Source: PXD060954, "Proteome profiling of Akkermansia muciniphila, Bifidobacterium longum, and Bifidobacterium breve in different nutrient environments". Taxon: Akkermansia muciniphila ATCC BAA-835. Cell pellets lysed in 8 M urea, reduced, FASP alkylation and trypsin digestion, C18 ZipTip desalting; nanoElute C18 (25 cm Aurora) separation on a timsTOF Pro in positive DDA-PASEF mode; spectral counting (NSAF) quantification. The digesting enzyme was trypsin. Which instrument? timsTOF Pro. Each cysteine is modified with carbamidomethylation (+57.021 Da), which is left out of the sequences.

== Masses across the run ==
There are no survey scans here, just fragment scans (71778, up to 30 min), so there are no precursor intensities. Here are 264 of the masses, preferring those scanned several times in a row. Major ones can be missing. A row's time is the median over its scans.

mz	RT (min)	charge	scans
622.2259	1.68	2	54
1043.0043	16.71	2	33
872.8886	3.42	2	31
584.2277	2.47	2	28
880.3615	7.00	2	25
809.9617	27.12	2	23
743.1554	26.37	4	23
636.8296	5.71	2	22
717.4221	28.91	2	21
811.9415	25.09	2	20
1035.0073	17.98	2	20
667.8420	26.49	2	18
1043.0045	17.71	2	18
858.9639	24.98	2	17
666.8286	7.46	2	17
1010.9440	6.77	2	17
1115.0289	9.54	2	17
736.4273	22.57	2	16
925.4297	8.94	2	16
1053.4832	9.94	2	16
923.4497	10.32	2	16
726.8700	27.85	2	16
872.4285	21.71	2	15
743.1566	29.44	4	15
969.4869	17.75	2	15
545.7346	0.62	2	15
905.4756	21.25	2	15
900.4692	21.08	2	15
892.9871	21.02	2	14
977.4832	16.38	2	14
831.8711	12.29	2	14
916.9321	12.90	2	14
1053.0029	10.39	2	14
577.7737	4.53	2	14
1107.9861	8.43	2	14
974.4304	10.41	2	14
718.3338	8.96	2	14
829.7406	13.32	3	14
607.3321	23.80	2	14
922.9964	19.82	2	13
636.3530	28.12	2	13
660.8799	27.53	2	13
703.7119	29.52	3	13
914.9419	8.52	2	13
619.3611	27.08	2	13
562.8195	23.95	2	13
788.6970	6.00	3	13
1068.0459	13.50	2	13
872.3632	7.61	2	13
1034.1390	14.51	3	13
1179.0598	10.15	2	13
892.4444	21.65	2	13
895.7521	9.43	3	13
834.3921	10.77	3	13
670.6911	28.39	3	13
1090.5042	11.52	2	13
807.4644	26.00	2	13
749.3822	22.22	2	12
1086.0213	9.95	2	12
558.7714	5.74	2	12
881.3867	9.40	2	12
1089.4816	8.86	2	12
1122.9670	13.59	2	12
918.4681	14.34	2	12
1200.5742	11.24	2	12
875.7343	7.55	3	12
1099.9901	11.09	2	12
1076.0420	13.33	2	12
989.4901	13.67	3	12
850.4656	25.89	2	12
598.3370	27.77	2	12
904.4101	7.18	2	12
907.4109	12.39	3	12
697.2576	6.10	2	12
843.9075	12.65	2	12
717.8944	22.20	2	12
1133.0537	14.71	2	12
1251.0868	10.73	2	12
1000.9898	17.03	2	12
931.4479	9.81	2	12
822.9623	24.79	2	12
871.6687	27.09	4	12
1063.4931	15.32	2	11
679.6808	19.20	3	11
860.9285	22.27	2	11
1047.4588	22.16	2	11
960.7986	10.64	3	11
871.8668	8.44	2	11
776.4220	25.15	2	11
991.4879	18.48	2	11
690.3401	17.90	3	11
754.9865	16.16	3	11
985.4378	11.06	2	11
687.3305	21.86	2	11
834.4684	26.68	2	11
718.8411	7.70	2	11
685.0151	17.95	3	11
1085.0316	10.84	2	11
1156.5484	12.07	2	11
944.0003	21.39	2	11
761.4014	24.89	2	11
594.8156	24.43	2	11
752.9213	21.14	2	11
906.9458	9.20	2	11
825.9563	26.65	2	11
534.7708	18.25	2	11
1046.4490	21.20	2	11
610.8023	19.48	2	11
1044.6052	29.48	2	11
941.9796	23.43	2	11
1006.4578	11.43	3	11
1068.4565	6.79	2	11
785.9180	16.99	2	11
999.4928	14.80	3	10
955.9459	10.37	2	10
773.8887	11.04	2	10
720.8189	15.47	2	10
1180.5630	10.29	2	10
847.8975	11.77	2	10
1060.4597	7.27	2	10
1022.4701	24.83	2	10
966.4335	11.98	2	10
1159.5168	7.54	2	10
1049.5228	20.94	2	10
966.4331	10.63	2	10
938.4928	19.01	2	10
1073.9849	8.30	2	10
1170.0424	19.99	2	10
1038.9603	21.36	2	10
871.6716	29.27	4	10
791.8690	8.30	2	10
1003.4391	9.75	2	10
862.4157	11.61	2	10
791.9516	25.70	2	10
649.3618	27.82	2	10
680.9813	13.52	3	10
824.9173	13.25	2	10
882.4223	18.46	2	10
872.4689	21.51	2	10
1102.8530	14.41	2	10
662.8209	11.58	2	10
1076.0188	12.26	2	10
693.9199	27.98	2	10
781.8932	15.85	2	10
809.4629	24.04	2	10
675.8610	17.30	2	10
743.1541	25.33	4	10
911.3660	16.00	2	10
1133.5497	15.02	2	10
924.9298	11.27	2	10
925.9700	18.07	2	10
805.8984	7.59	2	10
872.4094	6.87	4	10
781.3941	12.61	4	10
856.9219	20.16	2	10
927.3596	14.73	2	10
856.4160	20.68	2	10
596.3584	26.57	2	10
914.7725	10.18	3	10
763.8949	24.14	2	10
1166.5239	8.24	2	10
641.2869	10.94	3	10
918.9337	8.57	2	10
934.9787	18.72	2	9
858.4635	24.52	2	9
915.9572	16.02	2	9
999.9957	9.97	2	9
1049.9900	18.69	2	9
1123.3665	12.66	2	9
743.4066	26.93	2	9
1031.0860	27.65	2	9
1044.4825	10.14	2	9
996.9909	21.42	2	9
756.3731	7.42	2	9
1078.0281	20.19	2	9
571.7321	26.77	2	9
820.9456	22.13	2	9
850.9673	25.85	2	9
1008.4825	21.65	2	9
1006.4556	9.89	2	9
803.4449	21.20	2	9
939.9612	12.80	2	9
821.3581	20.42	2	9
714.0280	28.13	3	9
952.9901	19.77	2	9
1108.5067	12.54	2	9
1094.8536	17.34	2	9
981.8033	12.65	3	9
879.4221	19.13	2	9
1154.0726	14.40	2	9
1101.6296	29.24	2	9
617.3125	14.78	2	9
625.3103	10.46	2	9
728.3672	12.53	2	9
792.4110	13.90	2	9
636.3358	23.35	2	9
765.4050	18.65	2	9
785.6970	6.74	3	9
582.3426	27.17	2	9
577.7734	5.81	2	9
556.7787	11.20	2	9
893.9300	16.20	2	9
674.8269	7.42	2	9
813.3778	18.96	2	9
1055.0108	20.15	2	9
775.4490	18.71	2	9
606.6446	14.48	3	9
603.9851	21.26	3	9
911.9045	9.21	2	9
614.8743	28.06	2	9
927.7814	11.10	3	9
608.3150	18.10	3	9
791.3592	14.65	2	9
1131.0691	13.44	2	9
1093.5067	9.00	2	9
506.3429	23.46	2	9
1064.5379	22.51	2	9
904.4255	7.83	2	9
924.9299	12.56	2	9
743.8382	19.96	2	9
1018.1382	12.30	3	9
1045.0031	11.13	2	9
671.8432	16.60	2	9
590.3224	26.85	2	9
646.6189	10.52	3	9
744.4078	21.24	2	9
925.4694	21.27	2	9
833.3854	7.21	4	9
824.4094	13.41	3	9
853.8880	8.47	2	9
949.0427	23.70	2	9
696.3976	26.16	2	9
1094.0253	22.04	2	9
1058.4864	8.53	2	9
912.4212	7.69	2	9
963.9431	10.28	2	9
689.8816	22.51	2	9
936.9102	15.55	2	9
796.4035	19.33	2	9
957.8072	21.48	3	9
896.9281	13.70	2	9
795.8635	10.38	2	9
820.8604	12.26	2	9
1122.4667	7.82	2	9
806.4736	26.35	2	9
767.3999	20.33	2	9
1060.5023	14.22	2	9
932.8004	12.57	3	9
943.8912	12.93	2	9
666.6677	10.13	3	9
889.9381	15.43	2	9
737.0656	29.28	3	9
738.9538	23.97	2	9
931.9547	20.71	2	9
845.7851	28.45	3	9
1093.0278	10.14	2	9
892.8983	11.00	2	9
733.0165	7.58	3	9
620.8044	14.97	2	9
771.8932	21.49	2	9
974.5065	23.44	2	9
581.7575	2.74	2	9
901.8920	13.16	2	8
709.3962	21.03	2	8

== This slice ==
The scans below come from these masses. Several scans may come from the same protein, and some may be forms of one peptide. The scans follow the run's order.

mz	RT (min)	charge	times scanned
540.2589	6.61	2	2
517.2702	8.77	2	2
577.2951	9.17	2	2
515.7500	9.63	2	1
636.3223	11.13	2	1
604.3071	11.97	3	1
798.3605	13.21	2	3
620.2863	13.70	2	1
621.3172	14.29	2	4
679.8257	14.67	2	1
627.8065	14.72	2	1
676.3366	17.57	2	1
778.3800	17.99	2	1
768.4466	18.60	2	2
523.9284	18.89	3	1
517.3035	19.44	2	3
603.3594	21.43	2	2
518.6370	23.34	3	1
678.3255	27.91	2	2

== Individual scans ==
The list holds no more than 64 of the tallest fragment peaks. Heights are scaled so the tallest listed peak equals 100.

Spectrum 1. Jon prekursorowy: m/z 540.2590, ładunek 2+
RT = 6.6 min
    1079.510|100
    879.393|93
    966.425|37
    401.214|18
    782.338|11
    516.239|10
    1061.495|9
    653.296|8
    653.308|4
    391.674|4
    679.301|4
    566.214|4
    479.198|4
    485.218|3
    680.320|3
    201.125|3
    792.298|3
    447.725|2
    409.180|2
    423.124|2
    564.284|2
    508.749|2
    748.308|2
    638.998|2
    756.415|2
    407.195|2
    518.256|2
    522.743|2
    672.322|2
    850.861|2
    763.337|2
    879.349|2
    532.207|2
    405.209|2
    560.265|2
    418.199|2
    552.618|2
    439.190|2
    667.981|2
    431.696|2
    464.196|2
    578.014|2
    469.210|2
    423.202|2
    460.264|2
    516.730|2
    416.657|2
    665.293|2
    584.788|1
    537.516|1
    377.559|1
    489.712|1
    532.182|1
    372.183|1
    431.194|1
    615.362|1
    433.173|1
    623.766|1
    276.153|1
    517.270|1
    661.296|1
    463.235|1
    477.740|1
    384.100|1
Fragment ions: y3 +PER = 401.214, y4 +D = 516.239, y5 +H = 653.296, y6 +E = 782.338, y6²⁺ = 391.674, y7 +P = 879.393, y8 +S = 966.425, b2 +IS = 201.125, b6 = 679.301, y7-H2O²⁺ = 431.194, b6-H2O = 661.296, p = 1079.510
Candidates, best first:
1. ISPEHDPER, probability 0.99

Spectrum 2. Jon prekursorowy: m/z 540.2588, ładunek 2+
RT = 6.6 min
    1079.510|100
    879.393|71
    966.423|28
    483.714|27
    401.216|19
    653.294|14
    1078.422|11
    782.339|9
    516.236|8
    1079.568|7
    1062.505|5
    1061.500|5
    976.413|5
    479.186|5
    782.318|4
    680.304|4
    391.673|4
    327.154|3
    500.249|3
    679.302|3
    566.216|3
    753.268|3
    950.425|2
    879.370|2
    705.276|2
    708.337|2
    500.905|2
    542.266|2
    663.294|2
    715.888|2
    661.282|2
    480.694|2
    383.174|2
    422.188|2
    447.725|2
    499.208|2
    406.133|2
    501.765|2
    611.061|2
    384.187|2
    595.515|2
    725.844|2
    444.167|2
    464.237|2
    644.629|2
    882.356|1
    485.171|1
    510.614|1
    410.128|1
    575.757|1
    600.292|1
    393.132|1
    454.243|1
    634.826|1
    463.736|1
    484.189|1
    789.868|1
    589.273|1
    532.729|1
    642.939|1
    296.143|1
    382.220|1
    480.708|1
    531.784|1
Same precursor as scan 1 and at about the same time. The peaks in common include that scan's b6, y3, y4, y5, y6, y6²⁺, y7 and y8.
Fragment ions: y3 +PER = 401.216, y4 +D = 516.236, y5 +H = 653.294, y5²⁺ = 327.154, y6 +E = 782.339, y6²⁺ = 391.673, y7 +P = 879.393, y8 +S = 966.423, y8²⁺ = 483.714, b6 = 679.302, y3-NH3 = 384.187, y4-NH3 = 499.208, b6-H2O = 661.282, p = 1079.510, int PEHD = 479.186, int PEHDPE = 705.276
Candidates, best first:
1. ISPEHDPER, probability 0.99

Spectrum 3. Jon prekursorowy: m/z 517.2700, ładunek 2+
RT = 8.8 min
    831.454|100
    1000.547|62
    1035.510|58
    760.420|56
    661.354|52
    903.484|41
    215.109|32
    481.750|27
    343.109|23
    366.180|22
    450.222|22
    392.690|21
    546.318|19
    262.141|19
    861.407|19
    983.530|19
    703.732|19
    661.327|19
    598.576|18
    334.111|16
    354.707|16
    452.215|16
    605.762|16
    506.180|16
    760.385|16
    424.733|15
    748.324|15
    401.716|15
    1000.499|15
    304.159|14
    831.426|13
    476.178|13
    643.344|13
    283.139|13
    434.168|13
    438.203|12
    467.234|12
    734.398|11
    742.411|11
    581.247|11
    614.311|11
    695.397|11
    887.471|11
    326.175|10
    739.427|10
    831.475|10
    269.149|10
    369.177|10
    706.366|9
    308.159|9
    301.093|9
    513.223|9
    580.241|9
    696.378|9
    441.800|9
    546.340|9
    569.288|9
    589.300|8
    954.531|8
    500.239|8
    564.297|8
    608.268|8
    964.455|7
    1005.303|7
Fragment ions: -
Candidates, best first: none found

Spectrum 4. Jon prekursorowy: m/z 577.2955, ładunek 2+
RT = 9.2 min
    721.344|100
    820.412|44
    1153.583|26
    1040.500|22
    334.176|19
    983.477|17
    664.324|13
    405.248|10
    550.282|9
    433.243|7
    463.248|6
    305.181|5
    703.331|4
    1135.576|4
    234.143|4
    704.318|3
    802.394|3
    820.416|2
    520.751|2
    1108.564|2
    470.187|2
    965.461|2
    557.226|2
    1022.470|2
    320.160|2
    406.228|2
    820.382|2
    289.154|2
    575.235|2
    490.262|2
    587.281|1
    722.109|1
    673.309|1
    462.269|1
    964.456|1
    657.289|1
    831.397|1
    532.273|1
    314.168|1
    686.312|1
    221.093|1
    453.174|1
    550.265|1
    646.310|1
Fragment ions: y2 +SK = 234.143, y3 +A = 305.181, y4 +T = 406.228, y5 +G = 463.248, y6 +S = 550.282, y7 +N = 664.324, y8 +G = 721.344, y9 +V = 820.416, y10 +Y = 983.477, y11 +G = 1040.500, y11²⁺ = 520.751, b3 +IGY = 334.176, b4 +V = 433.243, b5 +G = 490.262, y6-H2O = 532.273, y7-H2O = 646.310, y8-H2O = 703.331, y8-NH3 = 704.318, y9-H2O = 802.394, y10-H2O = 965.461, b6-NH3 = 587.281, b9-H2O = 831.397, a4 = 405.248, a5 = 462.269, p = 1153.583, int GY = 221.093, int GYV = 320.160
Candidates, best first:
1. IGYVGNSGTASK, probability 0.99

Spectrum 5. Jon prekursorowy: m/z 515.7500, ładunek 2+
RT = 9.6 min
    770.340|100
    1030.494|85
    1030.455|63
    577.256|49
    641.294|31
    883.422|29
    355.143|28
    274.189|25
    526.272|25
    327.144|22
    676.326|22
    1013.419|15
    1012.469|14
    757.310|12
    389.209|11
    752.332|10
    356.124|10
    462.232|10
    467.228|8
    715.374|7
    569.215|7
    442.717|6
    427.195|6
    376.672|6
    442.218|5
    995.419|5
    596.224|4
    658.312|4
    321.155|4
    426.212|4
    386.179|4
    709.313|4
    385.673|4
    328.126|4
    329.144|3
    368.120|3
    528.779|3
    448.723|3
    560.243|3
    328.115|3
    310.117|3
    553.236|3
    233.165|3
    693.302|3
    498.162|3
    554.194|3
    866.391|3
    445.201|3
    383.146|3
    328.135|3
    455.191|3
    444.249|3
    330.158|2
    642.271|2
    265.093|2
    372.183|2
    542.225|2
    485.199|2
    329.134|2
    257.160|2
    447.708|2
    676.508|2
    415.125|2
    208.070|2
Fragment ions: y2 +VR = 274.189, y3 +D = 389.209, y4 +H = 526.272, y5 +D = 641.294, y5²⁺ = 321.155, y6 +E = 770.340, y6²⁺ = 385.673, y7 +L = 883.422, y7²⁺ = 442.218, b6 = 757.310, y2-NH3 = 257.160, y3-NH3 = 372.183, y6-H2O = 752.332, y6-H2O²⁺ = 376.672, y7-NH3 = 866.391, a2 = 233.165, p = 1030.494, int DHD = 368.120
Candidates, best first:
1. FLEDHDVR, probability 0.99

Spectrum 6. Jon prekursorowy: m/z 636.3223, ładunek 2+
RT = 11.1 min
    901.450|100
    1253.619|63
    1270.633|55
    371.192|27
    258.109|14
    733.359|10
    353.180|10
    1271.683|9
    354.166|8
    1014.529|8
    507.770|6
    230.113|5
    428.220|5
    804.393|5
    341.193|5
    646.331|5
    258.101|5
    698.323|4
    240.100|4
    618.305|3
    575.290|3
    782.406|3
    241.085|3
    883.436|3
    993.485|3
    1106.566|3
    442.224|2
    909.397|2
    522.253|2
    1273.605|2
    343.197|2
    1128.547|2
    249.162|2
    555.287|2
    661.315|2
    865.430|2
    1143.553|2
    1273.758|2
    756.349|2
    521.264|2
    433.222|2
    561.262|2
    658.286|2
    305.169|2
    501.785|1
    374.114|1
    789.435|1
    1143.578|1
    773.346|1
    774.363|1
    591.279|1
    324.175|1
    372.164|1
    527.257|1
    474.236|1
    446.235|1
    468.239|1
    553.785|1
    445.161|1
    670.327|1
Fragment ions: y3 +HGK = 341.193, y4 +S = 428.220, y5 +F = 575.290, y6 +A = 646.331, y7 +S = 733.359, y8 +A = 804.393, y9 +P = 901.450, y10 +I = 1014.529, y10²⁺ = 507.770, y11 +E = 1143.578, b2 +QE = 258.109, b3 +I = 371.192, b4 +P = 468.239, y9-H2O = 883.436, y9-H2O²⁺ = 442.224, b2-H2O = 240.100, b2-NH3 = 241.085, b3-H2O = 353.180, b3-NH3 = 354.166, b5-H2O = 521.264, b5-NH3 = 522.253, a2 = 230.113, a3 = 343.197, int FSH = 372.164, int PASAF = 474.236, int PASAFS = 561.262
Candidates, best first:
1. QEIPASAFSHGK, probability 0.99

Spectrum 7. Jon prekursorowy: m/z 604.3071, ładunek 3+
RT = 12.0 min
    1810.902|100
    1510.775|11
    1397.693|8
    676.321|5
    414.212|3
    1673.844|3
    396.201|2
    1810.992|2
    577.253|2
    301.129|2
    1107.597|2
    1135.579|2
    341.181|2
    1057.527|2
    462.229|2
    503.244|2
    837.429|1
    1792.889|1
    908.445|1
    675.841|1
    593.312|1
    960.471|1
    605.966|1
Fragment ions: y4 = 462.229, y5 +D = 577.253, y6 +V = 676.321, y9 +GNI = 960.471, y10 +P = 1057.527, y11²⁺ +K = 593.312, y13 +PD = 1397.693, y14 +L = 1510.775, y15 +Y = 1673.844, y15²⁺ = 837.429, b2 +HY = 301.129, b3 +L = 414.212, b8 = 908.445, b10 +NI = 1135.579, b3-H2O = 396.201, b9-NH3²⁺ = 503.244, a10 = 1107.597, p = 1810.902, int PDK = 341.181
Candidates, best first:
1. HYLPDKPGNIVDTEGR, probability 0.99

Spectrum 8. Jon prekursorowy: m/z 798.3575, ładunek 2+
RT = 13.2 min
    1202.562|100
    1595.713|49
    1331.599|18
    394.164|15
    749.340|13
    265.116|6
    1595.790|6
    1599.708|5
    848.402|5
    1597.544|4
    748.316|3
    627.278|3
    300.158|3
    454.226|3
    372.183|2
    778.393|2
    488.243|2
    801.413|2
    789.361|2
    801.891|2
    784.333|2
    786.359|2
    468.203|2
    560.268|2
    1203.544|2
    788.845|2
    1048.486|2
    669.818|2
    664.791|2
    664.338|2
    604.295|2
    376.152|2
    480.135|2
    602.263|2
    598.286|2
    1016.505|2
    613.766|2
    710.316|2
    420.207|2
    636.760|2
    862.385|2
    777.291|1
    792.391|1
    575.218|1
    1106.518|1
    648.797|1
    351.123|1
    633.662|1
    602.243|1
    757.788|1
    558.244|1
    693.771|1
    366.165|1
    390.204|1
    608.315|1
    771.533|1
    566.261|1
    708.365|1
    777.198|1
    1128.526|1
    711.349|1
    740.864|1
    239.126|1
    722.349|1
Fragment ions: y7 = 749.340, y8 +V = 848.402, y10 +AE = 1048.486, y12 +PG = 1202.562, y13 +E = 1331.599, b2 +TY = 265.116, b3 +E = 394.164, b7 = 748.316, y5-NH3 = 558.244, b3-H2O = 376.152, a3 = 366.165, p-H2O²⁺ = 789.361, p = 1595.713, int PGAEV = 454.226
Candidates, best first:
1. TYEPGAEVSSDLGDR, probability 0.90

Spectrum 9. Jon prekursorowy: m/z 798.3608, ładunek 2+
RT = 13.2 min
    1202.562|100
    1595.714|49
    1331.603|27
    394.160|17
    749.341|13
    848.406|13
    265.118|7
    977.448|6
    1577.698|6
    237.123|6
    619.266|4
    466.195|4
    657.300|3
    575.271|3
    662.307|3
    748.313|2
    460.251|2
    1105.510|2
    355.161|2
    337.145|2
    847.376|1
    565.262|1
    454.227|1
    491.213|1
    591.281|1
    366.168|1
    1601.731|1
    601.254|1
The same precursor as scan 8 and at about the same time. The peaks in common include that scan's b2, b3, b7, y7, y8, y12 and y13.
Fragment ions: y4 = 460.251, y5 +D = 575.271, y6 +S = 662.307, y7 +S = 749.341, y8 +V = 848.406, y9 +E = 977.448, y11 +GA = 1105.510, y12 +P = 1202.562, y13 +E = 1331.603, b2 +TY = 265.118, b3 +E = 394.160, b4 +P = 491.213, b6 +GA = 619.266, b7 +E = 748.313, b8 +V = 847.376, y13-H2O²⁺ = 657.300, a2 = 237.123, a3 = 366.168, p = 1595.714, int EPGA = 355.161, int PGAEV = 454.227
Candidates, best first:
1. TYEPGAEVSSDLGDR, probability 0.99

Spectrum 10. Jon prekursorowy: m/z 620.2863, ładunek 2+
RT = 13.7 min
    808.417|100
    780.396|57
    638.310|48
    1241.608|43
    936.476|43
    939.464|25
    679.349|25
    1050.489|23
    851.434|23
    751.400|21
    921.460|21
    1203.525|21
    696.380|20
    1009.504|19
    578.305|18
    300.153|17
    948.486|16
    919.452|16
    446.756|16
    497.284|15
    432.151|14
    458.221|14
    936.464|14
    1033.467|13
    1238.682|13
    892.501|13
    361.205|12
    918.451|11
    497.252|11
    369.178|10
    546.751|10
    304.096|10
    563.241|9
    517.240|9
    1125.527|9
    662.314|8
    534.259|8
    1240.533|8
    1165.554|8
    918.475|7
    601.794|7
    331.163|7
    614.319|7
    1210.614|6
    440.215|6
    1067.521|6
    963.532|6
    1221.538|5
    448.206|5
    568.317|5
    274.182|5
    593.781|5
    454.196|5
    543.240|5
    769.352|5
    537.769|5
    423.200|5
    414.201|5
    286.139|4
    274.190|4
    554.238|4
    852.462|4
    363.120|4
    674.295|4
Fragment ions: y3 +DVK = 361.205, y5 +YN = 638.310, y6 +L = 751.400, y7 +G = 808.417, y8 +Q = 936.476, y9 +M = 1067.521, y9²⁺ = 534.259, b3 +GDM = 304.096, b4 +Q = 432.151, y4-NH3 = 458.221, y8-H2O = 918.475, y8-NH3 = 919.452, y9-NH3 = 1050.489
Candidates, best first:
1. GDMQGLYNDVK, probability 0.99

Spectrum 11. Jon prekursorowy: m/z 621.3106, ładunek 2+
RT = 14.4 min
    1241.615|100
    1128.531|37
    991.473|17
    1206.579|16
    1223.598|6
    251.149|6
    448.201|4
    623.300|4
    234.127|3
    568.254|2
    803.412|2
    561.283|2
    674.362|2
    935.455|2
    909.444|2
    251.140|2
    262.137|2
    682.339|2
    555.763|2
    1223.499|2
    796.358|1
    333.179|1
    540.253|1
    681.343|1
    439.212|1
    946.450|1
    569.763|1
Fragment ions: y2 +DK = 262.137, y3 +A = 333.179, y4 +D = 448.201, y5 +I = 561.283, y6 +L = 674.362, y7 +E = 803.412, y9 +GM = 991.473, y10 +H = 1128.531, b2 +LH = 251.149, b4 +GM = 439.212, b5 +E = 568.254, b6 +L = 681.343, b8 +ID = 909.444, y10-H2O²⁺ = 555.763, p = 1241.615
Candidates, best first:
1. LHGMELIDADK, probability 0.99

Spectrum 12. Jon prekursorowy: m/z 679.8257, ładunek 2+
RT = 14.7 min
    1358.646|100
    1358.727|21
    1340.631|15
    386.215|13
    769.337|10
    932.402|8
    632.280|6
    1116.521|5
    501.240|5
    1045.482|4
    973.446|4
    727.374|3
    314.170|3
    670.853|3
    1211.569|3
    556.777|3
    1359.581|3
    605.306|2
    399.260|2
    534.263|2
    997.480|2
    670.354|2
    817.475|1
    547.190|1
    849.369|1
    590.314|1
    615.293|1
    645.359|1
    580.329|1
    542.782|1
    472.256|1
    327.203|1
Fragment ions: y3 +PNR = 386.215, y4 +D = 501.240, y5 +M = 632.280, y6 +H = 769.337, y7 +Y = 932.402, y8 +L = 1045.482, y9 +A = 1116.521, b3 +ELA = 314.170, b5 +LY = 590.314, b6 +H = 727.374, b8 +MD = 973.446, p = 1358.646
Candidates, best first:
1. ELALYHMDPNR, probability 0.99

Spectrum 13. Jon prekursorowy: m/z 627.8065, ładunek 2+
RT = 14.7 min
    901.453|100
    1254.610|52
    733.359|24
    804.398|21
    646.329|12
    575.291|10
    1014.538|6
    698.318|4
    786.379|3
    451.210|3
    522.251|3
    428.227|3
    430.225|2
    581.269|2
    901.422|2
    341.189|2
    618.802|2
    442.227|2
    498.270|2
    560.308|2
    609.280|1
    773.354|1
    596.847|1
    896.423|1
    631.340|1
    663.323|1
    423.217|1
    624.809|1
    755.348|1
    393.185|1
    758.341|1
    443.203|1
Compared with scan 6, the neutral mass is about 17.03 Da lighter. Shared peaks include that scan's y3, y4, y5, y6, y7, y8, y9 and y10. Moved by the same mass: that scan's b4 to 451.210.
Fragment ions: y3 +HGK = 341.189, y4 +S = 428.227, y5 +F = 575.291, y6 +A = 646.329, y7 +S = 733.359, y8 +A = 804.398, y9 +P = 901.453, y10 +I = 1014.538, b4 = 451.210, b5 +A = 522.251, b6 +S = 609.280, y8-H2O = 786.379, y9-H2O²⁺ = 442.227, b9-H2O = 896.423, p-H2O²⁺ = 618.802, p = 1254.610, int AFSH = 443.203
Candidates, best first:
1. (-17.03)-QEIPASAFSHGK, probability 0.99

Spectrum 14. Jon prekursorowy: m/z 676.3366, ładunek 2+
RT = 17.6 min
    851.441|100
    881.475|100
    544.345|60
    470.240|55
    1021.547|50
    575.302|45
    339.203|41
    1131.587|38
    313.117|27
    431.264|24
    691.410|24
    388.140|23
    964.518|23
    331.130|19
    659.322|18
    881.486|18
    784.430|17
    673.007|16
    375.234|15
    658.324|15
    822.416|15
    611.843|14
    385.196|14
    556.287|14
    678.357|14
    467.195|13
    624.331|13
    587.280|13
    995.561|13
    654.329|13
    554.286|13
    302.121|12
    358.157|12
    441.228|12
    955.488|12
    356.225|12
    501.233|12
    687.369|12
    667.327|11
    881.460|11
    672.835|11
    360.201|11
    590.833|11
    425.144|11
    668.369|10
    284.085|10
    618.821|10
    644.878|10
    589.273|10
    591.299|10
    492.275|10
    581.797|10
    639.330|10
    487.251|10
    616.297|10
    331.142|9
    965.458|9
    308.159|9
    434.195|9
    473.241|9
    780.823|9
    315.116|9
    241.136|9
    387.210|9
Fragment ions: y4 = 431.264, y5 +I = 544.345, y6 +F = 691.410, y7 +C = 851.441, y8 +I = 964.518, y9 +G = 1021.547, y10²⁺ +Q = 575.302, y11²⁺ +S = 618.821, b3 +DSQ = 331.130, b4 +G = 388.140, b5 +I = 501.233, y3-H2O = 356.225, b3-H2O = 313.117, p-H2O²⁺ = 667.327, int GIC = 331.142
Candidates, best first:
1. DSQGICFIGQVK, probability 0.99

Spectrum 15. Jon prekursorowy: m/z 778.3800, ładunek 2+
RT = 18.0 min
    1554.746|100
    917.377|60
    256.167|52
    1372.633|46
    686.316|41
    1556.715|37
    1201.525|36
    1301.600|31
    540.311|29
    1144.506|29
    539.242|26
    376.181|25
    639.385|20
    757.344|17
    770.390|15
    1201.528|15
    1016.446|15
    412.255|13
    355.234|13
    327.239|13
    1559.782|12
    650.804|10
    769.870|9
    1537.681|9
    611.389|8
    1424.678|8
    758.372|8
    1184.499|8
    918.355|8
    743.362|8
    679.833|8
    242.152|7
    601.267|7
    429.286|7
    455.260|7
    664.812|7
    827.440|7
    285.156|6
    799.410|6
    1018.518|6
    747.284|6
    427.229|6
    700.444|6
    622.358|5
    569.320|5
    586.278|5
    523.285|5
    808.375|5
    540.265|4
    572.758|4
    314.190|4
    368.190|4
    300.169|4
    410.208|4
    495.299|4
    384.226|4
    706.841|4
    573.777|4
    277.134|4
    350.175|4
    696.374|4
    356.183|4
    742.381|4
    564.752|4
Fragment ions: y4 = 376.181, y5 +Y = 539.242, y6 +F = 686.316, y7 +A = 757.344, y8 +C = 917.377, y9 +V = 1016.446, y10 +Q = 1144.506, y10²⁺ = 572.758, y11 +G = 1201.528, y11²⁺ = 601.267, y12²⁺ +V = 650.804, b3 +ALA = 256.167, b4 +V = 355.234, b5 +G = 412.255, b6 +Q = 540.311, b7 +V = 639.385, b8 +C = 799.410, y11-NH3 = 1184.499, b6-NH3 = 523.285, b7-NH3 = 622.358, a4 = 327.239, a7 = 611.389, p-NH3²⁺ = 769.870, int VGQ = 285.156, int VGQV = 384.226
Candidates, best first:
1. ALAVGQVCAFYDGGK, probability 0.99

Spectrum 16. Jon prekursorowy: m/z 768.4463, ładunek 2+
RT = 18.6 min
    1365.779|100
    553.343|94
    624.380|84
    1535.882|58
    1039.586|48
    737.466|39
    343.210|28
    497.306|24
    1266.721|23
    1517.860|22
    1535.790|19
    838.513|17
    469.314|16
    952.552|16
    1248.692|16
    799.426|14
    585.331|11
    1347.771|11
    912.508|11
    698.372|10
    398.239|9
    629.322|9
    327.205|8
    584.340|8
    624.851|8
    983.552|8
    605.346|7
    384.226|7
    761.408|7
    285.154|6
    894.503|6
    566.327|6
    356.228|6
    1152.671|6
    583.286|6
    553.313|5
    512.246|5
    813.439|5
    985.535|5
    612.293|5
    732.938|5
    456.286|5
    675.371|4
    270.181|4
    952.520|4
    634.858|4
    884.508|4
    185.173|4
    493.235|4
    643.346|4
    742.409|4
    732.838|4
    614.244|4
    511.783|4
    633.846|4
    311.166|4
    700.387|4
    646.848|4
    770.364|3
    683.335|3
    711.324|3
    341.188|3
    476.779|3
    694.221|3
Fragment ions: y3 +PAR = 343.210, y4 +L = 456.286, y5 +P = 553.343, y6 +A = 624.380, y7 +L = 737.466, y8 +T = 838.513, y9 +N = 952.552, y9²⁺ = 476.779, y10 +S = 1039.586, y11 +I = 1152.671, y12²⁺ +G = 605.346, y13 +G = 1266.721, y14 +V = 1365.779, y15²⁺ +V = 732.938, b3 +AVV = 270.181, b4 +G = 327.205, b5 +G = 384.226, b6 +I = 497.306, b7 +S = 584.340, b8 +N = 698.372, b9 +T = 799.426, b10 +L = 912.508, b11 +A = 983.552, y10-NH3²⁺ = 511.783, y13-H2O = 1248.692, y13-H2O²⁺ = 624.851, y14-H2O = 1347.771, b7-H2O = 566.327, b10-H2O = 894.503, a5 = 356.228, a6 = 469.314, p = 1535.882
Candidates, best first:
1. AVVGGISNTLAPLPAR, probability 0.99

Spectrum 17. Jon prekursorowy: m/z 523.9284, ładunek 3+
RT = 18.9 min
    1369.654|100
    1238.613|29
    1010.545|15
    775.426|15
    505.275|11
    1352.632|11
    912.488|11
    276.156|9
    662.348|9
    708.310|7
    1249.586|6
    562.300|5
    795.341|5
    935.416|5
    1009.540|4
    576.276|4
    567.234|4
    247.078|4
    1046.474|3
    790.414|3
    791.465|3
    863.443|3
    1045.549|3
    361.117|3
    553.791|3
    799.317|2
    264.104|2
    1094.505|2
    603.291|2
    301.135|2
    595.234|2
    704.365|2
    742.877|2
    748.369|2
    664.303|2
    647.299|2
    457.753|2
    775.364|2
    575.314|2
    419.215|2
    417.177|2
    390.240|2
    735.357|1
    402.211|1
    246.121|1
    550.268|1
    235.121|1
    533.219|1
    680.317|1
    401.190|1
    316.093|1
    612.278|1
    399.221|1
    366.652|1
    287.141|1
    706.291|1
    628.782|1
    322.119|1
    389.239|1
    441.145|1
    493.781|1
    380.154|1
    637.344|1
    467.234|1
Fragment ions: y2 +EK = 276.156, y3 +L = 389.239, y4 +W = 575.314, y5 +S = 662.348, y6 +L = 775.426, y7 +H = 912.488, y8 +P = 1009.540, y8²⁺ = 505.275, y9²⁺ +N = 562.300, y10 +D = 1238.613, y11 +M = 1369.654, b7 = 795.341, y9-NH3²⁺ = 553.791, y11-NH3 = 1352.632, int MDN = 361.117
Candidates, best first:
1. SIMDNPHLSWLEK, probability 0.99

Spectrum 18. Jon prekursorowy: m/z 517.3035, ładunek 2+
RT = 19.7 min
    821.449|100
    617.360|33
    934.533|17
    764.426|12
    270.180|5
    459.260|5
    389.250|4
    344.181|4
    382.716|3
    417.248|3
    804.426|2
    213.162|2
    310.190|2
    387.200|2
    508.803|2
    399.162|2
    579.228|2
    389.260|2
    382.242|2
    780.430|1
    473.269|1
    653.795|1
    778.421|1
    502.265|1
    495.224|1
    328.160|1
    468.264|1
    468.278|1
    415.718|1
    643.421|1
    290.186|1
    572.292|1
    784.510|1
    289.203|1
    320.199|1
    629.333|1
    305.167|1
Fragment ions: y6 = 764.426, y6²⁺ = 382.716, y7 +G = 821.449, y8 +L = 934.533, b2 +VL = 213.162, b3 +G = 270.180, b4 +F = 417.248, b6 +VT = 617.360, y7-NH3 = 804.426, y8-NH3²⁺ = 459.260, a4 = 389.250, int TEI = 344.181
Candidates, best first:
1. VLGFVTEIR, probability 0.99

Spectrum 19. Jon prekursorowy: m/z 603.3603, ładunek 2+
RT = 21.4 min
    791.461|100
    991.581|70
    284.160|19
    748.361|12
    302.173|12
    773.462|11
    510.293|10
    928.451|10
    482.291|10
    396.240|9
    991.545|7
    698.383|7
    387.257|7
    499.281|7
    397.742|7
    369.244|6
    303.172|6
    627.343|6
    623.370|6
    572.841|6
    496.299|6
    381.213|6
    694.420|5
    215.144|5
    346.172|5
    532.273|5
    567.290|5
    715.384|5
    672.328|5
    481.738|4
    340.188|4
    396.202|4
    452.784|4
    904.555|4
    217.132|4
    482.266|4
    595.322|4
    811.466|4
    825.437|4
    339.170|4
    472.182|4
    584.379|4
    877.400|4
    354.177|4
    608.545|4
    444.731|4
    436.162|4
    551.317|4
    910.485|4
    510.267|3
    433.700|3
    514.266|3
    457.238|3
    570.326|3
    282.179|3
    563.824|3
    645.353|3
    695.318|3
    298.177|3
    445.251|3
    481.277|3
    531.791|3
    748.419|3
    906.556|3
Fragment ions: y4 = 510.293, y5 +I = 623.370, y6 +A = 694.420, y7 +P = 791.461, y7²⁺ = 396.240, y8 +L = 904.555, y8²⁺ = 452.784, y9 +S = 991.581, y9²⁺ = 496.299, b2 +TI = 215.144, b3 +S = 302.173, y7-H2O = 773.462, b3-H2O = 284.160, int SLP = 298.177
Candidates, best first:
1. TISLPAIYSIK, probability 0.99
Apparently also in the isolation window: AAQGSLIGIAAGQSFGSFK (3+, m/z 603.98): y3 = 381.213, b8 = 698.383, b9 = 811.466, y9 = 928.451

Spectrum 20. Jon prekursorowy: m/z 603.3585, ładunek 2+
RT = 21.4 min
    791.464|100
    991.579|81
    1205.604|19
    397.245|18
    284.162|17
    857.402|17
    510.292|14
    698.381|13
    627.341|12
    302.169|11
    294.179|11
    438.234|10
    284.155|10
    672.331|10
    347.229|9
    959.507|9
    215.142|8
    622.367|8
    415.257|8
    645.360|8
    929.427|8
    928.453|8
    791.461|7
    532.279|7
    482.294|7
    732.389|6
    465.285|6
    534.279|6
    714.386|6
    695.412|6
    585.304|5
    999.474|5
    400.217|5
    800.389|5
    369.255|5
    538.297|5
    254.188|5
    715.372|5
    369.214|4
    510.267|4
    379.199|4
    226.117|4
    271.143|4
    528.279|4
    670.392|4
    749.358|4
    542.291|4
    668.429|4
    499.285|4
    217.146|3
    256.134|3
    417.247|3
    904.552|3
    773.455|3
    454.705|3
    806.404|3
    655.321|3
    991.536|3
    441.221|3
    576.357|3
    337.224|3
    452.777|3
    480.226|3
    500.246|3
Same precursor as scan 19 and at about the same time. Recurring here: scan 19's b2, b3, y4, y7, y8, y8²⁺ and y9.
Fragment ions: y3 +SIK = 347.229, y4 +Y = 510.292, y7 +PAI = 791.464, y8 +L = 904.552, y8²⁺ = 452.777, y9 +S = 991.579, b2 +TI = 215.142, b3 +S = 302.169, b4 +L = 415.257, y7-H2O = 773.455, b3-H2O = 284.162, b4-H2O = 397.245, int SLPA = 369.214, int PAIYS = 532.279, int PAIYSI = 645.360
Candidates, best first:
1. TISLPAIYSIK, probability 0.99
Apparently also in the isolation window: AAQGSLIGIAAGQSFGSFK (3+, m/z 603.98): b3 = 271.143, y2 = 294.179, y4 = 438.234, b6 = 528.279, y5 = 585.304, y6 = 672.331, b8 = 698.381, y7 = 800.389, y9 = 928.453

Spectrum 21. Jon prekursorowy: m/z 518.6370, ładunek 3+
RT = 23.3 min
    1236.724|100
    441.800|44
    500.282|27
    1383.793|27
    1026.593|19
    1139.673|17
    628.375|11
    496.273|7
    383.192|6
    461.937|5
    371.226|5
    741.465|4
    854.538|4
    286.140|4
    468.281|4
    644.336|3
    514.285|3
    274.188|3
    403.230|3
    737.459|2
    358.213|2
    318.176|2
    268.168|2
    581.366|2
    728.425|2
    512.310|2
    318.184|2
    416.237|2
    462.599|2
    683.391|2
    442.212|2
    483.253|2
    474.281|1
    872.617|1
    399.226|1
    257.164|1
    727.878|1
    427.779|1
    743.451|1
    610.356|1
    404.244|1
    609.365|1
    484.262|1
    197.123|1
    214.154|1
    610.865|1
Fragment ions: y2 +VR = 274.188, y3 +E = 403.230, y4 +P = 500.282, y5 +K = 628.375, y6 +L = 741.465, y7 +L = 854.538, y7²⁺ = 427.779, y9 +GD = 1026.593, y10 +L = 1139.673, y11 +P = 1236.724, y12 +F = 1383.793, y12³⁺ = 461.937, b3 +AVF = 318.184, y2-NH3 = 257.164, y4-NH3 = 483.253, y5-H2O = 610.356, y12-H2O²⁺ = 683.391, int LGD = 286.140, int FPL = 358.213, int PLGD = 383.192, int LGDL = 399.226, int LKPE = 468.281, int PLGDL = 496.273
Candidates, best first:
1. AVFPLGDLLKPEVR, probability 0.99

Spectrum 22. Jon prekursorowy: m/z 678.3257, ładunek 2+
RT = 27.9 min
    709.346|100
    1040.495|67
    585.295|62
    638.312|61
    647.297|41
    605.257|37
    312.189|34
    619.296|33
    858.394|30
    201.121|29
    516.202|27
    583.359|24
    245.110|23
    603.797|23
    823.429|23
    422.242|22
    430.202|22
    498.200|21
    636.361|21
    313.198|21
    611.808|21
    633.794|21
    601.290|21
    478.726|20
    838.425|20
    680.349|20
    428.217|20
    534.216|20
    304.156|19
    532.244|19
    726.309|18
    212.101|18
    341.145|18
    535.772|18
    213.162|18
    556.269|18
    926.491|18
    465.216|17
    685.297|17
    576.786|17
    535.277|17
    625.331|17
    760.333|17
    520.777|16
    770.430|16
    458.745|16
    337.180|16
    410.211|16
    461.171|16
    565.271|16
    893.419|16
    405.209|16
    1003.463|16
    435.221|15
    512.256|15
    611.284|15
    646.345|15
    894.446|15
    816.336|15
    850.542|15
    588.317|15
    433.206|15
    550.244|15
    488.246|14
Fragment ions: -
Candidates, best first: not identified

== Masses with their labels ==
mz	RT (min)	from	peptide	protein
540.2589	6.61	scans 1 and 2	ISPEHDPER	CvpA family protein (B2UNJ6)
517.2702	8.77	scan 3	not assigned	-
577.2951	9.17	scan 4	IGYVGNSGTASK	Sulfatase (B2UNH7)
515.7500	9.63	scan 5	FLEDHDVR	CvpA family protein (B2UNJ6)
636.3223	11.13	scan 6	QEIPASAFSHGK	Sulfatase (B2UNH7)
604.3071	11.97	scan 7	HYLPDKPGNIVDTEGR	mnmA
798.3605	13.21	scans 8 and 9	TYEPGAEVSSDLGDR	Sulfatase (B2UNH7)
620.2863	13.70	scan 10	GDMQGLYNDVK	CvpA family protein (B2UNJ6)
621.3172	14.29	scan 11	LHGMELIDADK	Sulfatase (B2UNH7)
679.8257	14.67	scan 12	ELALYHMDPNR	CvpA family protein (B2UNJ6)
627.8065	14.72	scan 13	(-17.03)-QEIPASAFSHGK	Sulfatase (B2UNH7)
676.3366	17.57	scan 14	DSQGICFIGQVK	mnmA
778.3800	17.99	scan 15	ALAVGQVCAFYDGGK	mnmA
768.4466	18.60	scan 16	AVVGGISNTLAPLPAR	mnmA
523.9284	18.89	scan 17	SIMDNPHLSWLEK	CvpA family protein (B2UNJ6)
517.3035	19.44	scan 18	VLGFVTEIR	CvpA family protein (B2UNJ6)
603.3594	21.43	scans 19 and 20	TISLPAIYSIK	CvpA family protein (B2UNJ6)
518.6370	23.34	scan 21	AVFPLGDLLKPEVR	mnmA
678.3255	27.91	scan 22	not assigned	-

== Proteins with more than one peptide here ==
- Scans 1, 2, 5, 10, 12, 17, 18, 19 and 20: 7 peptides of CvpA family protein (Amuc_1898, B2UNJ6). These scans cover residues 139-160, 162-183, 240-250, 254-261 and 272-280 of its 297 residues.
- Scans 4, 6, 8, 9, 11 and 13: 4 peptides of Sulfatase (Amuc_0451, B2UNH7). These scans cover residues 641-666, 681-692 and 705-716 of its 719 residues.
- Scans 7, 14, 15, 16 and 21: 5 peptides of tRNA-specific 2-thiouridylase MnmA (mnmA, B2UPK4). These scans cover residues 162-175, 190-201, 208-223, 282-297 and 331-345 of its 357 residues.